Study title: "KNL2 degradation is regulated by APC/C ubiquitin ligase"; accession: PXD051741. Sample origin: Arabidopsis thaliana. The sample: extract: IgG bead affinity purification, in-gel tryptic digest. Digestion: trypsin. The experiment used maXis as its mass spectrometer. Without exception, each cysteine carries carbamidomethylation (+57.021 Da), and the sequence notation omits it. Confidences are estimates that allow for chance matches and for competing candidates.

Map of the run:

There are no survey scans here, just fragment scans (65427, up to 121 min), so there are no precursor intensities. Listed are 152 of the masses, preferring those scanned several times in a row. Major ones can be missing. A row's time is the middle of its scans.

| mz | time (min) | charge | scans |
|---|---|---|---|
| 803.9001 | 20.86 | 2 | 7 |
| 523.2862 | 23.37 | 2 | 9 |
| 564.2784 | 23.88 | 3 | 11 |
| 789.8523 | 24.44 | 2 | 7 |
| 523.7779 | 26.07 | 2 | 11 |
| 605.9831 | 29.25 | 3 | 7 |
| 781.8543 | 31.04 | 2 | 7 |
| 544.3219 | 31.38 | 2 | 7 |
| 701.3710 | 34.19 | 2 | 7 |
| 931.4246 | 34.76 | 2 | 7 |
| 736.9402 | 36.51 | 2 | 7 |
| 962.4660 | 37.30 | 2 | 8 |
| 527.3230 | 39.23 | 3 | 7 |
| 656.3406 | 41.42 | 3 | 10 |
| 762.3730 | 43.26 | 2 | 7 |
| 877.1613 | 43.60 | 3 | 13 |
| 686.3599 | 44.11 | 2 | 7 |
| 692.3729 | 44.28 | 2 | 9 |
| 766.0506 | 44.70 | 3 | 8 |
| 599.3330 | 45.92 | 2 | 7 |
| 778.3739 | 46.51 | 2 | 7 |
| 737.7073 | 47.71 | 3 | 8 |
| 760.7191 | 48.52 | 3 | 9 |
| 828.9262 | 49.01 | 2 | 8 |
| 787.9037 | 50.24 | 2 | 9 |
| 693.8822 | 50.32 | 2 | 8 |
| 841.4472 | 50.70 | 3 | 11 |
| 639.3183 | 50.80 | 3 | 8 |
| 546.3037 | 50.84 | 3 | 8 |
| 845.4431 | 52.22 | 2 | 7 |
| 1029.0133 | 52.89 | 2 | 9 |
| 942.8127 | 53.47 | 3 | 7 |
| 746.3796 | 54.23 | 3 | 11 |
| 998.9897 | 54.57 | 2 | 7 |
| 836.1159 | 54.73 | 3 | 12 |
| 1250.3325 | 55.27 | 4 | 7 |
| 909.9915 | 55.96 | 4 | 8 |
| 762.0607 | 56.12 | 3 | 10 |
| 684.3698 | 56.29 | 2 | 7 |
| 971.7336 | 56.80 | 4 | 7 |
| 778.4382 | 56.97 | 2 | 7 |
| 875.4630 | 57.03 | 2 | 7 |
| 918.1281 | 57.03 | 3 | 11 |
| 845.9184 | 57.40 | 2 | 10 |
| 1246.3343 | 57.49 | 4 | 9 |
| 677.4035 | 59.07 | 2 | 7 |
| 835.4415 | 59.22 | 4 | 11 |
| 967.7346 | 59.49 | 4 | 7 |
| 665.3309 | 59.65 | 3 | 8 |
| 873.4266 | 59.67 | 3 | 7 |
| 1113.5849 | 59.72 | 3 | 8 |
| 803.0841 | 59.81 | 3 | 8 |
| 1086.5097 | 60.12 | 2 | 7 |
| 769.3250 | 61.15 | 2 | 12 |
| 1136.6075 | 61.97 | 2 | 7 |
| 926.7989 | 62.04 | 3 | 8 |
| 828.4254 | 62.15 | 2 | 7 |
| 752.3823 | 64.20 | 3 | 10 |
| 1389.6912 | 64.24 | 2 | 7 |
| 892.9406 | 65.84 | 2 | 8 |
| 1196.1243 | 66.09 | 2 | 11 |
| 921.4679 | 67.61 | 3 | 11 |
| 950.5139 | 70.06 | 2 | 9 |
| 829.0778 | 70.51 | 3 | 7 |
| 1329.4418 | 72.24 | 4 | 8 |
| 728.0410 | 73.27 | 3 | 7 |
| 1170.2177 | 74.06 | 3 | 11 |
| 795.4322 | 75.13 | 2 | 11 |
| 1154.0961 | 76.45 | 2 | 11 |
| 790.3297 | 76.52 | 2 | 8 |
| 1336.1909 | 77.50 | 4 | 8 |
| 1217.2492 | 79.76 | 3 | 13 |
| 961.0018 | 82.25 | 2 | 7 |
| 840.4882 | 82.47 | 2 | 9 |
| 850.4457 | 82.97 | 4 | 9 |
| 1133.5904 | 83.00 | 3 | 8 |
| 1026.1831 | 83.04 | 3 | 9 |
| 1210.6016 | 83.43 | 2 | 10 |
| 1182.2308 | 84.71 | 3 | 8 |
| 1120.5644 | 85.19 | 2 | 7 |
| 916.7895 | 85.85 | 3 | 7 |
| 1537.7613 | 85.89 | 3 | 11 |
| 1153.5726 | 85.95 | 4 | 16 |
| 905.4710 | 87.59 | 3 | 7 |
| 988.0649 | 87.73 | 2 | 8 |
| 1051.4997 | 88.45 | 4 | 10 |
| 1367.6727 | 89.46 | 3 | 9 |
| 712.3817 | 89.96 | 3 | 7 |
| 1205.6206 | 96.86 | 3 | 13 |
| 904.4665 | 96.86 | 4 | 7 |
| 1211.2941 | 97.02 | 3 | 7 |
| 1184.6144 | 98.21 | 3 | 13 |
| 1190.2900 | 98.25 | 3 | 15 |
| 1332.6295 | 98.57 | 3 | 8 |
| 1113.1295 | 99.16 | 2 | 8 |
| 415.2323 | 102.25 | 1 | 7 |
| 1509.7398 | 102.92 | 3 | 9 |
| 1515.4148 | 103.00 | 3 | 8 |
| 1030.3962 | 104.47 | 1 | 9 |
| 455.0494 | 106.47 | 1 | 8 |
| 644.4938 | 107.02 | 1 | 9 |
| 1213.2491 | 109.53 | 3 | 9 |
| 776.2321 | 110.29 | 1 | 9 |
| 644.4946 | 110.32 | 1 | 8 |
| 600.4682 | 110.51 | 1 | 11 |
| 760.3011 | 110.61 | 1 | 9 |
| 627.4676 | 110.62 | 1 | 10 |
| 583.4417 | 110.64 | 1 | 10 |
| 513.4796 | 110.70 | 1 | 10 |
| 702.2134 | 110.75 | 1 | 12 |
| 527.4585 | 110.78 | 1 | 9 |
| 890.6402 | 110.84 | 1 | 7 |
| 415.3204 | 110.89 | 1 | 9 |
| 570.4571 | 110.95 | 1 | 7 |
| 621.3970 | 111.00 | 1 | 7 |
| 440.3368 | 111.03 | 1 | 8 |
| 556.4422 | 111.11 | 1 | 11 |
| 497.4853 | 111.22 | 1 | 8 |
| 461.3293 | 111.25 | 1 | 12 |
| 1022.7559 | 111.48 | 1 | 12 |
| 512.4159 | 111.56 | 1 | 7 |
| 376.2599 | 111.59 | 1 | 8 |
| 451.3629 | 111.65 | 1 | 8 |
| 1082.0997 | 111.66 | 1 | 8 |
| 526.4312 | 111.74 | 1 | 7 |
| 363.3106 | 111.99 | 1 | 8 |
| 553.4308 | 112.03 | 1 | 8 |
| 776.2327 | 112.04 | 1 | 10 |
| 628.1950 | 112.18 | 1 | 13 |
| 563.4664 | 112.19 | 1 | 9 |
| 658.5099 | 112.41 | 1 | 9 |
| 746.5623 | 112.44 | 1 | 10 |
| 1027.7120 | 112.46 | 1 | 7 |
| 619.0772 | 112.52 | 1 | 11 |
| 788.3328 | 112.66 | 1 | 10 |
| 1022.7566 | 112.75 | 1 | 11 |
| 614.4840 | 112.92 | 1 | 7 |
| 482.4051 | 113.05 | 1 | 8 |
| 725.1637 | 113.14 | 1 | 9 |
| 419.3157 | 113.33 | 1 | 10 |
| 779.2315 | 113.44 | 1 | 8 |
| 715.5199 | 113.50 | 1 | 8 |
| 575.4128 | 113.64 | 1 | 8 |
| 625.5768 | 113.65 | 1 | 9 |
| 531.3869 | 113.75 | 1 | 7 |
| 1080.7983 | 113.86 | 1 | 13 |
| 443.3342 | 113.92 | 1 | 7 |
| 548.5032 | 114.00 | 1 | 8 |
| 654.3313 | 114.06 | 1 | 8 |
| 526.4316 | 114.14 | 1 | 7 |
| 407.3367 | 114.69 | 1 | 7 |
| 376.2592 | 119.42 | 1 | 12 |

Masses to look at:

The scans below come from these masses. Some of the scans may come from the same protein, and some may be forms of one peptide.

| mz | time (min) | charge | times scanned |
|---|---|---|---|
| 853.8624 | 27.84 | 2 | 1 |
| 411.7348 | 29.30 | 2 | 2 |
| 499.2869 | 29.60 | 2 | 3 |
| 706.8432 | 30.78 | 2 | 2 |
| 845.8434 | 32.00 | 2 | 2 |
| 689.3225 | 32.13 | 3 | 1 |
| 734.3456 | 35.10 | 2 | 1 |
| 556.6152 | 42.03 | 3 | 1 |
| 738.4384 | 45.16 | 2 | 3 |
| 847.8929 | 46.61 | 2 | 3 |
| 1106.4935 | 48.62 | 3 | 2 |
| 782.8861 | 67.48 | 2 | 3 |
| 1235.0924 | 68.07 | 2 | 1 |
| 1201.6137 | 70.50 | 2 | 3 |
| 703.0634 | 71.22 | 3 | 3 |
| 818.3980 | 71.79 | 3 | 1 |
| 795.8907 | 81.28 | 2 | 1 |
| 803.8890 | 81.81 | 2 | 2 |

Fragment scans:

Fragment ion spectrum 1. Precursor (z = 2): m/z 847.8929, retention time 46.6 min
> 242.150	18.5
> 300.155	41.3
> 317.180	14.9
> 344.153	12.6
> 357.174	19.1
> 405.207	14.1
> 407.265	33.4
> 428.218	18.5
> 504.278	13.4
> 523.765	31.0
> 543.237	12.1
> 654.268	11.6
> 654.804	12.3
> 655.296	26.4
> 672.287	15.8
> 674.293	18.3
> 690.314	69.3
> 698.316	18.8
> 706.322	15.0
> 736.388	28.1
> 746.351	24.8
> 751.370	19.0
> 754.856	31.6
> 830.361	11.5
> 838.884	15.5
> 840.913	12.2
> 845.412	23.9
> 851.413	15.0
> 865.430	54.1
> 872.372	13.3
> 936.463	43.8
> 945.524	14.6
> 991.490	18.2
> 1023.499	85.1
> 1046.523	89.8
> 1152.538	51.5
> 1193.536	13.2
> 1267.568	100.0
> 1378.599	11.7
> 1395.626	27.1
Leading candidate: GELQDESAEDDVFLK [0.99]
Protein: DNA-directed RNA polymerase II subunit RPB1 (NRPB1, P18616)
Peaks accounted for: internal LQ 242.150; b3 300.155; internal LQD 357.174; y3 407.265; b4 428.218; b5 543.237; b6-18 654.268; b6 672.287; y12(2+) 698.316; y6 736.388; y13-17(2+) 746.351; y13(2+) 754.856; b8 830.361; precursor-18(2+) 838.884; y7 865.430; y8 936.463; y9 1023.499; y10 1152.538; y11 1267.568; y12-17 1378.599; y12 1395.626

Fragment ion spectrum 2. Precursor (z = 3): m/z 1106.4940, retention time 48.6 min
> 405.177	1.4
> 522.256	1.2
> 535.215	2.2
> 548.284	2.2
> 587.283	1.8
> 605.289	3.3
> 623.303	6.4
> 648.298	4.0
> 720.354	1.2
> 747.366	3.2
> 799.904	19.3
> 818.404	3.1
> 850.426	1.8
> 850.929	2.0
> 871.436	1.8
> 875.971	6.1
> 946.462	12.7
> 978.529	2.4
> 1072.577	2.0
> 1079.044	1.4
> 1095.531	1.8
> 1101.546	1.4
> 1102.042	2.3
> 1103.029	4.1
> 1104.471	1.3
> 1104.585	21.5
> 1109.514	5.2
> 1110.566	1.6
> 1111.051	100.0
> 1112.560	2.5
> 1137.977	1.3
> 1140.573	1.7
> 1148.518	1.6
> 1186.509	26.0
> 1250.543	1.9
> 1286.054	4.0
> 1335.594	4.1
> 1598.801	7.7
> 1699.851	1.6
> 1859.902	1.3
Leading candidate: NEYQIVAQPPPEESEEPEEKIEEDMSDR [0.90]
Protein: Cell division cycle 5-like protein (CDC5, P92948)
Peaks accounted for: b4 535.215; b5 648.298; b6 747.366; b7 818.404; b8 946.462; y19(2+) 1137.977; b10 1140.573; y20(2+) 1186.509; y21(2+) 1250.543; y22(2+) 1286.054; y23(2+) 1335.594

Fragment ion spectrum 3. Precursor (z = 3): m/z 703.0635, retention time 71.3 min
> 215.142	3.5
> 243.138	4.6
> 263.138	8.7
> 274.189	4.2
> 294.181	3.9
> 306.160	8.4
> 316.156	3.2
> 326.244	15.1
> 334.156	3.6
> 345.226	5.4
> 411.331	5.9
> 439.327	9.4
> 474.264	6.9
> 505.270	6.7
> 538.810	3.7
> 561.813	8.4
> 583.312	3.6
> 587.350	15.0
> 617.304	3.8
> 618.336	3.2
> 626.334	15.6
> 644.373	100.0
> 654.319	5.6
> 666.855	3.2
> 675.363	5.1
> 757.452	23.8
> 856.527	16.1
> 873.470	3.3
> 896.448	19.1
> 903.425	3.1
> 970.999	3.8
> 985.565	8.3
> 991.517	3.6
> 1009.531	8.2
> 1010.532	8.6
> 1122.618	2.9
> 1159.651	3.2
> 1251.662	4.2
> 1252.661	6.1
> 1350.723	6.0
Leading candidate: TTSNHLIEIIEVLGIEAVR [0.99]
Protein: DNA-directed RNA polymerase II subunit RPB1 (NRPB1, P18616)
Peaks accounted for: y2 274.189; y5(2+) 294.181; y3 345.226; y4 474.264; b9(2+) 505.270; b10(2+) 561.813; y5 587.350; b11(2+) 626.334; y6 644.373; b6 654.319; b12-18(2+) 666.855; y7 757.452; y8 856.527; b16-17(2+) 873.470; b8 896.448; y9 985.565; b9-18 991.517; b9 1009.531; b9 13C 1010.532; b10 1122.618; b11 1251.662; b11 13C 1252.661; b12 1350.723

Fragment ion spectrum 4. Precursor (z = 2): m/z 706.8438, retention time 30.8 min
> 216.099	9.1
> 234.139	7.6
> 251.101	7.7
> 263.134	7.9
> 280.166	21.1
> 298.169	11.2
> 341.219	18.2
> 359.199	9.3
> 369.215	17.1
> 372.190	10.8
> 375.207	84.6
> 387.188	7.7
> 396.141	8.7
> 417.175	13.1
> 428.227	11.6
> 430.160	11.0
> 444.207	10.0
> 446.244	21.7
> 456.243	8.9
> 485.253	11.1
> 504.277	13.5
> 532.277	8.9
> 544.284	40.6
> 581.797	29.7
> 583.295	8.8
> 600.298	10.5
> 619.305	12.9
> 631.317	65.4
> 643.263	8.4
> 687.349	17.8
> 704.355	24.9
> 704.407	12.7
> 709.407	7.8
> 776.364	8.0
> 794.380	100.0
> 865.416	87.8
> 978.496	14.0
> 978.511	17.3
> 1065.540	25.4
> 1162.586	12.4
Leading candidate: YSPSIAYSPSNAR [0.99]
Protein: DNA-directed RNA polymerase II subunit RPB1 (NRPB1, P18616)
Peaks accounted for: b2 251.101; internal PSIA 369.215; b4-18 417.175; internal PSIAY 532.277; y5 544.284; y11(2+) 581.797; b6 619.305; y6 631.317; y7-18 776.364; y7 794.380; y8 865.416; y9 978.496; y10 1065.540; y11 1162.586

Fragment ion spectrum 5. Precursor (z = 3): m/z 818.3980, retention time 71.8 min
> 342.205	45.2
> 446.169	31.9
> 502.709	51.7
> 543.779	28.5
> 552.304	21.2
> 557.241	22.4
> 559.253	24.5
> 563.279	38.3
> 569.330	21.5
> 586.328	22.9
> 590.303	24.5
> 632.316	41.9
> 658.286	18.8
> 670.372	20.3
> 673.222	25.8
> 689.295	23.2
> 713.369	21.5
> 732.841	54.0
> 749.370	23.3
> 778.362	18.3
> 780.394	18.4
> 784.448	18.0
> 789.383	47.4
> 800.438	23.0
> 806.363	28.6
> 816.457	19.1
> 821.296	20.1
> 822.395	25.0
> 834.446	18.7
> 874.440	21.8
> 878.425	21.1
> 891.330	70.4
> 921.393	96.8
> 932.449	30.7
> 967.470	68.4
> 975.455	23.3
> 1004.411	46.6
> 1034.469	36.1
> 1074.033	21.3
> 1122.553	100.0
Leading candidate: NAIELQLPSYMDGLEFGMTPAR [0.60]; alternatively QLDALRSRSPSSSSSSVCSSPEK selected as M+1 [0.15]
Different peptides fit this precursor.
Protein: DNA-directed RNA polymerase II subunit RPB1 (NRPB1, P18616), if the peptide is right
Fragments explained for the first candidate: y6 632.316

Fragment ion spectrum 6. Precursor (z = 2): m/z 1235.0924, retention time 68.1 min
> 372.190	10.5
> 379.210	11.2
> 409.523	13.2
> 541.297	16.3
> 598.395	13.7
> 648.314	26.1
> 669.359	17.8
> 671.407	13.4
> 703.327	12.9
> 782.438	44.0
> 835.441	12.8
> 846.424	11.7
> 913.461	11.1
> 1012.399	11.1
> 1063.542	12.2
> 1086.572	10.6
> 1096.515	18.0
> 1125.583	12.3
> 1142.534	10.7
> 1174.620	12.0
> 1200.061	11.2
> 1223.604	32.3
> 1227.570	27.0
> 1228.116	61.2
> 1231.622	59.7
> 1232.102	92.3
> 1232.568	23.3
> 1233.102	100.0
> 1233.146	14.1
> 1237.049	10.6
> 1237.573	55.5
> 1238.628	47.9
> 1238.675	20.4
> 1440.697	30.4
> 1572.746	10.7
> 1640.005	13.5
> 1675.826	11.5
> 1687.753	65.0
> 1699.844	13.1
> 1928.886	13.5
Leading candidate: NAIELQLPSYMDGLEFGM[+15.9949]TPAR [0.55]
Protein: DNA-directed RNA polymerase II subunit RPB1 (NRPB1, P18616), if the peptide is right
Peaks accounted for: b5 541.297; y6 648.314; b6 669.359; b7 782.438; y20(2+) 1142.534; y15 1687.753; y17 1928.886

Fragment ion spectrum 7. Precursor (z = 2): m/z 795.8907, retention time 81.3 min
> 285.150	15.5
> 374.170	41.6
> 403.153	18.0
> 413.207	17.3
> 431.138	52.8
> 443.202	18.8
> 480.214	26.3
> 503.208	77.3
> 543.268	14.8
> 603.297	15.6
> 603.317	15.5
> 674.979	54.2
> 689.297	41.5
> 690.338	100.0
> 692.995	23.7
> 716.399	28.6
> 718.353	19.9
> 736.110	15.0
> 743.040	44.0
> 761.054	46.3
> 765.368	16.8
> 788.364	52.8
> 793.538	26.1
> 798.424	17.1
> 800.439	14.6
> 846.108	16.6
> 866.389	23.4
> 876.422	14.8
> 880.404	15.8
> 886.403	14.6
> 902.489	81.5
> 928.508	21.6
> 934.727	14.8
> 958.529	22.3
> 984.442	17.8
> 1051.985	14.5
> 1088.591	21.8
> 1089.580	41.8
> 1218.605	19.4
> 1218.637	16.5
Leading candidate: [+26.0157]-EAFEWVIGEIESR [0.90]
Protein: DNA-directed RNA polymerase II subunit RPB1 (NRPB1, P18616)
Peaks accounted for: b3 374.170; b4 503.208; b5 689.297; y6 690.338; y12(2+) 718.353; b6 788.364; y8 902.489; y9 1088.591

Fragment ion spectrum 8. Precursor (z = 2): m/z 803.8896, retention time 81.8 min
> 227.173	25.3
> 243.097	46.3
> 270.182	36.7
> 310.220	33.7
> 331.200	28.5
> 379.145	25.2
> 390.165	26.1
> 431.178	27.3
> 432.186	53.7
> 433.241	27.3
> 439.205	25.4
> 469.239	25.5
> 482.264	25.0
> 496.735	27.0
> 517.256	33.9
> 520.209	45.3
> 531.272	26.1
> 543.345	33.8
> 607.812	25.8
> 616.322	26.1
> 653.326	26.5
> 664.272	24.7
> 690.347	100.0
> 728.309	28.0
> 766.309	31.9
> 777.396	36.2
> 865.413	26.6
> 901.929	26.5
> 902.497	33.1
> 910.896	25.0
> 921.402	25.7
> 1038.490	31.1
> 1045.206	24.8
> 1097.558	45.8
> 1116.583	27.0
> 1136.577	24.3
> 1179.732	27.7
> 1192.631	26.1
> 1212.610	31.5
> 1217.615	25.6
Leading candidate: not identified

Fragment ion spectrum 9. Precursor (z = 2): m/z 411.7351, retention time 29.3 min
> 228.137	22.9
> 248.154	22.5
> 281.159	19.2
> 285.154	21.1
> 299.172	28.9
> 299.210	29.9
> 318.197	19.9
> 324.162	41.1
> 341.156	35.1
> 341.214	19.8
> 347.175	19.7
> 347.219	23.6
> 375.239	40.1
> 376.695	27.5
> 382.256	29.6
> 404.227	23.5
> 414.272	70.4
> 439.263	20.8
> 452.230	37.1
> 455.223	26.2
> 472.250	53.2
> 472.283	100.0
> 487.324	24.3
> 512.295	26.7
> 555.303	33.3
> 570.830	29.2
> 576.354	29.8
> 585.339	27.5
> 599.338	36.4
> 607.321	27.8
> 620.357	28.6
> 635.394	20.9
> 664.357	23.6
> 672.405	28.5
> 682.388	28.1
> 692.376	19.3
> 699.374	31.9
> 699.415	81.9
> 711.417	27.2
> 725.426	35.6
Leading candidate: APKGFFR [0.35]
Protein: Defensin-like (DEFL) family protein (At5g35195, Q2V333), if the peptide is right
Peaks accounted for: y3-17 452.230

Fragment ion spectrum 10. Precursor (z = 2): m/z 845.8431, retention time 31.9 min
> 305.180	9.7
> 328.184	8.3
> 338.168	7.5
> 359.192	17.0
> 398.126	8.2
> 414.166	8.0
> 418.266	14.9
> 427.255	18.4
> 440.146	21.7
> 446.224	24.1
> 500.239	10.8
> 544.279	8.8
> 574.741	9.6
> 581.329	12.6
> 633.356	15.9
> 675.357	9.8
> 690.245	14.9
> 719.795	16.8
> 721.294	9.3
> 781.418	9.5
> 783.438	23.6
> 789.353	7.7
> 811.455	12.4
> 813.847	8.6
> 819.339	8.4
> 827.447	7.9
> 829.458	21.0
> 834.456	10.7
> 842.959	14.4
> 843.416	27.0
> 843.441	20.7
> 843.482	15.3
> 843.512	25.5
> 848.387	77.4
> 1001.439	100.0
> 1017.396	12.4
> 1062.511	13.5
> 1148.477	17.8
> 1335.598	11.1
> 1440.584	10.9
Leading candidate: SYYEM[+15.9949]PDEDVSPDK [0.99]
Protein: DNA-directed RNA polymerase II subunit RPB1 (NRPB1, P18616)
Peaks accounted for: y3 359.192; b3 414.166; internal YEM[+15.9949] 440.146; y4 446.224; y10(2+) 574.741; b5 690.245; precursor-64(2+) 813.847; y9 1001.439; y10 1148.477; y12 1440.584

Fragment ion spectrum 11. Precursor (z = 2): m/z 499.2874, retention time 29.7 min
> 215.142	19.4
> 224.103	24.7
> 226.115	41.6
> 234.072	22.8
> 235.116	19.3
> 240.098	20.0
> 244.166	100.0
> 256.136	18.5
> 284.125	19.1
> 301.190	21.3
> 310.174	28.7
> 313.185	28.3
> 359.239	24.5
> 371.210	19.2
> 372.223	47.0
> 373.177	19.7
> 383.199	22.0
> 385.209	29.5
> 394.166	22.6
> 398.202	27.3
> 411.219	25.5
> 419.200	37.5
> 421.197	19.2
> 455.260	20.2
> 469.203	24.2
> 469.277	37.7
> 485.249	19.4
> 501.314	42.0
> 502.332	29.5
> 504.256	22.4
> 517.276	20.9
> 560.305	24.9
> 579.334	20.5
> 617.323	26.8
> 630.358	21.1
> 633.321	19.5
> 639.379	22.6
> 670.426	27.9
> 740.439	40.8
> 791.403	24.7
Leading candidate: SGLTGLPQPK [0.99]
Protein: Cell division cycle 5-like protein (CDC5, P92948)
Peaks accounted for: y2 244.166; y3 372.223; b5-18 398.202; y4 469.277; y6 639.379; y7 740.439

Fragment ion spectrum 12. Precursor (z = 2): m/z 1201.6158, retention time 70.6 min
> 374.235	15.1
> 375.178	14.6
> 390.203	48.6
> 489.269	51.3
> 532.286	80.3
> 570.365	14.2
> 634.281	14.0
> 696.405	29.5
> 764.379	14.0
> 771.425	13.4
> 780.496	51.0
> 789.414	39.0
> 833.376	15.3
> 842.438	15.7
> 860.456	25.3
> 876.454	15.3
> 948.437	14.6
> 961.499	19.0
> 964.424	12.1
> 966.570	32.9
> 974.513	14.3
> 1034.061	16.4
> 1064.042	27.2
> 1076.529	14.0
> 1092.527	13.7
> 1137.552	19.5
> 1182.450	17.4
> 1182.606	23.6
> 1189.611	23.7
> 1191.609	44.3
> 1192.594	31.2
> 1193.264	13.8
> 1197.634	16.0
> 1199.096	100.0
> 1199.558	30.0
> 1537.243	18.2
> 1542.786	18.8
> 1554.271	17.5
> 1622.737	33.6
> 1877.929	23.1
Leading candidate: FQLGTEIATN[+0.9840]GDSTWPLPVNIK [0.85]
Protein: DNA-directed RNA polymerase II subunit RPB1 (NRPB1, P18616)
Peaks accounted for: y3 374.235; y5 570.365; y7 780.496; b7 789.414; b8-18 842.438; b8 860.456; b9 961.499; y8 966.570; y20(2+) 1064.042; b10 1076.529; precursor-18(2+) 1192.594; y14 1542.786; b15 1622.737

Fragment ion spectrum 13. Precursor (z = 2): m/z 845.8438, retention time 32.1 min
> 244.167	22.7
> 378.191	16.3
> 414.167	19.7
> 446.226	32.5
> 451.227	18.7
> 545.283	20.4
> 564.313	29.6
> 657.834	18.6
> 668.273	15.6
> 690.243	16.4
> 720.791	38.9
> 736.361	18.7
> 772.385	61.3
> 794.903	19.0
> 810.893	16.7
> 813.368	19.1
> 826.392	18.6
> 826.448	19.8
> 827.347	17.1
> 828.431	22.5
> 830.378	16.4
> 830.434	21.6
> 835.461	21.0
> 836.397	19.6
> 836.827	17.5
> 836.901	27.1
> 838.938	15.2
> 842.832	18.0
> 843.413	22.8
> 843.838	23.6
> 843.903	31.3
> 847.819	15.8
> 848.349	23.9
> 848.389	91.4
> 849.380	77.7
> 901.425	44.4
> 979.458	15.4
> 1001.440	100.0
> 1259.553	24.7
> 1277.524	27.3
Same precursor as scan 10 and at about the same time. Recurring here: scan 10's b3, b5, y4 and y9.
Leading candidate: SYYEM[+15.9949]PDEDVSPDK [0.90]
Protein: DNA-directed RNA polymerase II subunit RPB1 (NRPB1, P18616)
Peaks accounted for: b3 414.167; y4 446.226; y5 545.283; b5 690.243; y12(2+) 720.791; precursor-18(2+) 836.827; y9 1001.440; y11 1277.524

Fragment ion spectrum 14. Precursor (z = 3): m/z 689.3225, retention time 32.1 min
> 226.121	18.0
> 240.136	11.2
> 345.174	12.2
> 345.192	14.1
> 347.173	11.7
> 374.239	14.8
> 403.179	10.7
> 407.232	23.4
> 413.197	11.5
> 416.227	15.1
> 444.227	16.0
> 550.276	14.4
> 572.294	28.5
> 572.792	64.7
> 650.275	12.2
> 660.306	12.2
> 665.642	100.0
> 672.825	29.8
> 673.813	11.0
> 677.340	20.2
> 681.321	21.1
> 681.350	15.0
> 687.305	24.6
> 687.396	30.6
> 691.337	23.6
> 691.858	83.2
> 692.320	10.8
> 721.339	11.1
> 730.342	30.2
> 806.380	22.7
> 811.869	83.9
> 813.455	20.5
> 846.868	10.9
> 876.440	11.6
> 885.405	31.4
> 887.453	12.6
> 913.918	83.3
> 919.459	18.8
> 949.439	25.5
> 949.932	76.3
Leading candidate: APAGFYDTADEDRPADQVK [0.90]
Protein: Cell division cycle 5-like protein (CDC5, P92948)
Peaks accounted for: internal PAG 226.121; b3 240.136; y3 374.239; y7(2+) 407.232; b5 444.227; y18(3+) 665.642; y12(2+) 672.825; y13-18(2+) 721.339; y13(2+) 730.342; y14(2+) 811.869; y7 813.455; b16(2+) 846.868; y15(2+) 885.405; y16(2+) 913.918; y17(2+) 949.439

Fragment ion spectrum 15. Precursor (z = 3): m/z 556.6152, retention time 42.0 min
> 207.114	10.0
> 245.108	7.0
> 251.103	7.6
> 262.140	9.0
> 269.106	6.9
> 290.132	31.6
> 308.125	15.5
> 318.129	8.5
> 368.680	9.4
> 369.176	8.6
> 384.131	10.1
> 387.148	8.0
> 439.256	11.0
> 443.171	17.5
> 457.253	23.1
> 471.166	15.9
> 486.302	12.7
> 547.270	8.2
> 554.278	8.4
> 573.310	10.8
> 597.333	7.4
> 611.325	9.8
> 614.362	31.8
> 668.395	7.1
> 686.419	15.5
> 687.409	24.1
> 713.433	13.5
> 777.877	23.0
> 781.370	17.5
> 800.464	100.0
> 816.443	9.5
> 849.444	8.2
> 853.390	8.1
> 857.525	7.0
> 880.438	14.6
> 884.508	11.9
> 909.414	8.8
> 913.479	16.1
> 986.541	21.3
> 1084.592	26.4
Leading candidate: ISDMHPVEIVDAVDK [0.90]
Protein: DNA-directed RNA polymerase II subunit RPB1 (NRPB1, P18616)
Peaks accounted for: y2 262.140; y5 547.270; y11(2+) 611.325; y14(2+) 777.877; b8 909.414; y10 1084.592

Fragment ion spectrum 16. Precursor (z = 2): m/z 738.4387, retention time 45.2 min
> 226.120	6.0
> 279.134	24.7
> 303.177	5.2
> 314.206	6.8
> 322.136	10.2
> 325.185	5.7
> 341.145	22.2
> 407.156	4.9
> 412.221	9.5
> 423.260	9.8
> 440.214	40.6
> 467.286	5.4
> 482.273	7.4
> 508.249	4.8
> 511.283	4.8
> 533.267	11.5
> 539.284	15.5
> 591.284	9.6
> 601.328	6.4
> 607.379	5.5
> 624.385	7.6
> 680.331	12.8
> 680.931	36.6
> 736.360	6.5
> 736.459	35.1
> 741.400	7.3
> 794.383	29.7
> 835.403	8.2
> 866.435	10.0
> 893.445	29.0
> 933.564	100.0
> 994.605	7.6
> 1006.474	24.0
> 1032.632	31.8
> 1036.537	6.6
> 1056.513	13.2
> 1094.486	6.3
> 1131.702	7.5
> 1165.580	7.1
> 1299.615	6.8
Leading candidate: DLPRPPAASLAVIR [0.60]
Protein: Cell division cycle 5-like protein (CDC5, P92948), if the peptide is right
Peaks accounted for: b4 482.273; y12(2+) 624.385; y13(2+) 680.931; y10 994.605

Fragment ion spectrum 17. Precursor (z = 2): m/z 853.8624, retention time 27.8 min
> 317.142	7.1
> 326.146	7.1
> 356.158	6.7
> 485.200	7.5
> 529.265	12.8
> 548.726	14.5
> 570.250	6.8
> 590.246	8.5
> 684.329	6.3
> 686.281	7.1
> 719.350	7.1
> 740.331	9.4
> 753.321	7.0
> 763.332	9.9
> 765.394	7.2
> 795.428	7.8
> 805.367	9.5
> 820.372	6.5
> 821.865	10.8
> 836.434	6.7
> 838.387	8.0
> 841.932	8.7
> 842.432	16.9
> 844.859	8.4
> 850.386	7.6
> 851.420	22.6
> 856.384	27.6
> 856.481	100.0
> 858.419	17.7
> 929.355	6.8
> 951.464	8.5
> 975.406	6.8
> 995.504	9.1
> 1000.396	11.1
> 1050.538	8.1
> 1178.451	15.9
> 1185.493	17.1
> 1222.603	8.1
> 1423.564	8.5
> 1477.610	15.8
Leading candidate: SPVSGTPYHEGMM[+15.9949]SPN [0.35]; alternatively SPVSGTPYHEGM[+15.9949]MSPN [0.30]
Localization is not certain.
Protein: DNA-directed RNA polymerase II subunit RPB1 (NRPB1, P18616), if the peptide is right
Fragments explained for the first candidate: y3 317.142; b6 529.265; precursor-64(2+) 821.865; precursor-18(2+) 844.859; y10 1178.451; y13 1423.564; b14 1477.610

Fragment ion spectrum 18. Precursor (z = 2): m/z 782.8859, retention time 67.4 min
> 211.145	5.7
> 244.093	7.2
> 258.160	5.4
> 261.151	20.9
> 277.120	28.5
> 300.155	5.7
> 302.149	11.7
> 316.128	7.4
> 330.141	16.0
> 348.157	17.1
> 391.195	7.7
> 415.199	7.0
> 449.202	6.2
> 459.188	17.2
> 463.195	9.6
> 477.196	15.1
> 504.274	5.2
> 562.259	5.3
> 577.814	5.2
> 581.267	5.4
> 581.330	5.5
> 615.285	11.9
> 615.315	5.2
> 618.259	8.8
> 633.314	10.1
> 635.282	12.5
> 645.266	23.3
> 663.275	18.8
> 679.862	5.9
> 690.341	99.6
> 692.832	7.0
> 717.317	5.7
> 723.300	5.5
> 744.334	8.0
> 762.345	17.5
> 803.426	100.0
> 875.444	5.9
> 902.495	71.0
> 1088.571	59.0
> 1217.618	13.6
Relative to scan 7, the neutral mass is about 26.01 Da lighter. Shared peaks include scan 7's y6, y8 and y9. Shifted by that mass: scan 7's b3 to 348.157, b4 to 477.196, b5 to 663.275, b6 to 762.345.
Leading candidate: EAFEWVIGEIESR [0.98]
Protein: DNA-directed RNA polymerase II subunit RPB1 (NRPB1, P18616)
Peaks accounted for: internal FE 277.120; internal IGE 300.155; internal EW 316.128; b3-18 330.141; b3 348.157; y3 391.195; internal EWV 415.199; a4 449.202; b4-18 459.188; internal FEW 463.195; b4 477.196; y4 504.274; y5-18 615.315; y5 633.314; a5 635.282; b5-18 645.266; b5 663.275; y6 690.341; b6-18 744.334; b6 762.345; y7 803.426; b7 875.444; y8 902.495; y9 1088.571; y10 1217.618

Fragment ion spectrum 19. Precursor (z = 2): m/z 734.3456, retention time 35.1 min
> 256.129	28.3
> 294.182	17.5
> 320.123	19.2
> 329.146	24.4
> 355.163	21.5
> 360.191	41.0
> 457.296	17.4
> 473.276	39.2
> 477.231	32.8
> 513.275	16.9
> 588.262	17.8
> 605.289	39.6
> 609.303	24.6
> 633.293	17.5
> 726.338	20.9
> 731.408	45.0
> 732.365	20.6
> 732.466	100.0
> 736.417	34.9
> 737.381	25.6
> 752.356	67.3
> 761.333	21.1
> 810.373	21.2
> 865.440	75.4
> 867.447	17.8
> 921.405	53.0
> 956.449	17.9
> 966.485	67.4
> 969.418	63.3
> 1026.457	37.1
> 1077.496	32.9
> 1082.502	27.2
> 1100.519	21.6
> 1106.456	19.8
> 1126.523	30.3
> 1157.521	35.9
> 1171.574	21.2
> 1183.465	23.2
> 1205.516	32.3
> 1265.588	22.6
Leading candidate: QAEIGGTEVECFK [0.90]
Protein: Cell division cycle 5-like protein (CDC5, P92948)
Peaks accounted for: y2 294.182; b3 329.146; y8 969.418; y9 1026.457

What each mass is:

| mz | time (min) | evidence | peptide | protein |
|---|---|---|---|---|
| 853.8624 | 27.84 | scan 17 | SPVSGTPYHEGMM[+15.9949]SPN (only a guess) | NRPB1, if the peptide is right |
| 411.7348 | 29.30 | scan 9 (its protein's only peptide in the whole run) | APKGFFR (only a guess) | Defensin-like (DEFL) family protein (Q2V333), if the peptide is right (rests on one peptide) |
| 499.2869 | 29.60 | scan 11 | SGLTGLPQPK | CDC5 |
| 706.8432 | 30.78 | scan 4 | YSPSIAYSPSNAR | NRPB1 |
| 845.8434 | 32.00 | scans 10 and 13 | SYYEM[+15.9949]PDEDVSPDK | NRPB1 |
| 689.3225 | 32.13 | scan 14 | APAGFYDTADEDRPADQVK | CDC5 |
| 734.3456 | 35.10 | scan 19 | QAEIGGTEVECFK | CDC5 |
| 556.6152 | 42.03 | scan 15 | ISDMHPVEIVDAVDK | NRPB1 |
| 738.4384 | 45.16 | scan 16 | DLPRPPAASLAVIR (uncertain) | CDC5, if the peptide is right |
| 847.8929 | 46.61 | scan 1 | GELQDESAEDDVFLK | NRPB1 |
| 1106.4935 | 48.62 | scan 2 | NEYQIVAQPPPEESEEPEEKIEEDMSDR | CDC5 |
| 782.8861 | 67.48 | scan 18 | EAFEWVIGEIESR | NRPB1 |
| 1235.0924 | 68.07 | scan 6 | NAIELQLPSYMDGLEFGM[+15.9949]TPAR (uncertain) | NRPB1, if the peptide is right |
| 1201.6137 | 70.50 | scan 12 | FQLGTEIATN[+0.9840]GDSTWPLPVNIK | NRPB1 |
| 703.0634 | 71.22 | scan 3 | TTSNHLIEIIEVLGIEAVR | NRPB1 |
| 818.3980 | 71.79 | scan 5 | NAIELQLPSYMDGLEFGMTPAR (uncertain) | NRPB1, if the peptide is right |
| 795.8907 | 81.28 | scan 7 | [+26.0157]-EAFEWVIGEIESR | NRPB1 |
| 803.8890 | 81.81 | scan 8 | unknown | - |

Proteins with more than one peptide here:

- Scans 1, 3, 4, 7, 10, 12, 13, 15 and 18: 7 peptides of DNA-directed RNA polymerase II subunit RPB1 (NRPB1, P18616). These scans cover residues 960-981, 998-1012, 1060-1072, 1192-1205, 1268-1282, 1348-1366 and 1733-1745 of its 1839 residues. Scans 5, 6 and 17 may belong here too.
- Scans 2, 11, 14 and 19: 4 peptides of Cell division cycle 5-like protein (CDC5, P92948). These scans cover residues 219-237, 479-516 and 742-754 of its 844 residues. Scan 16 may belong here too.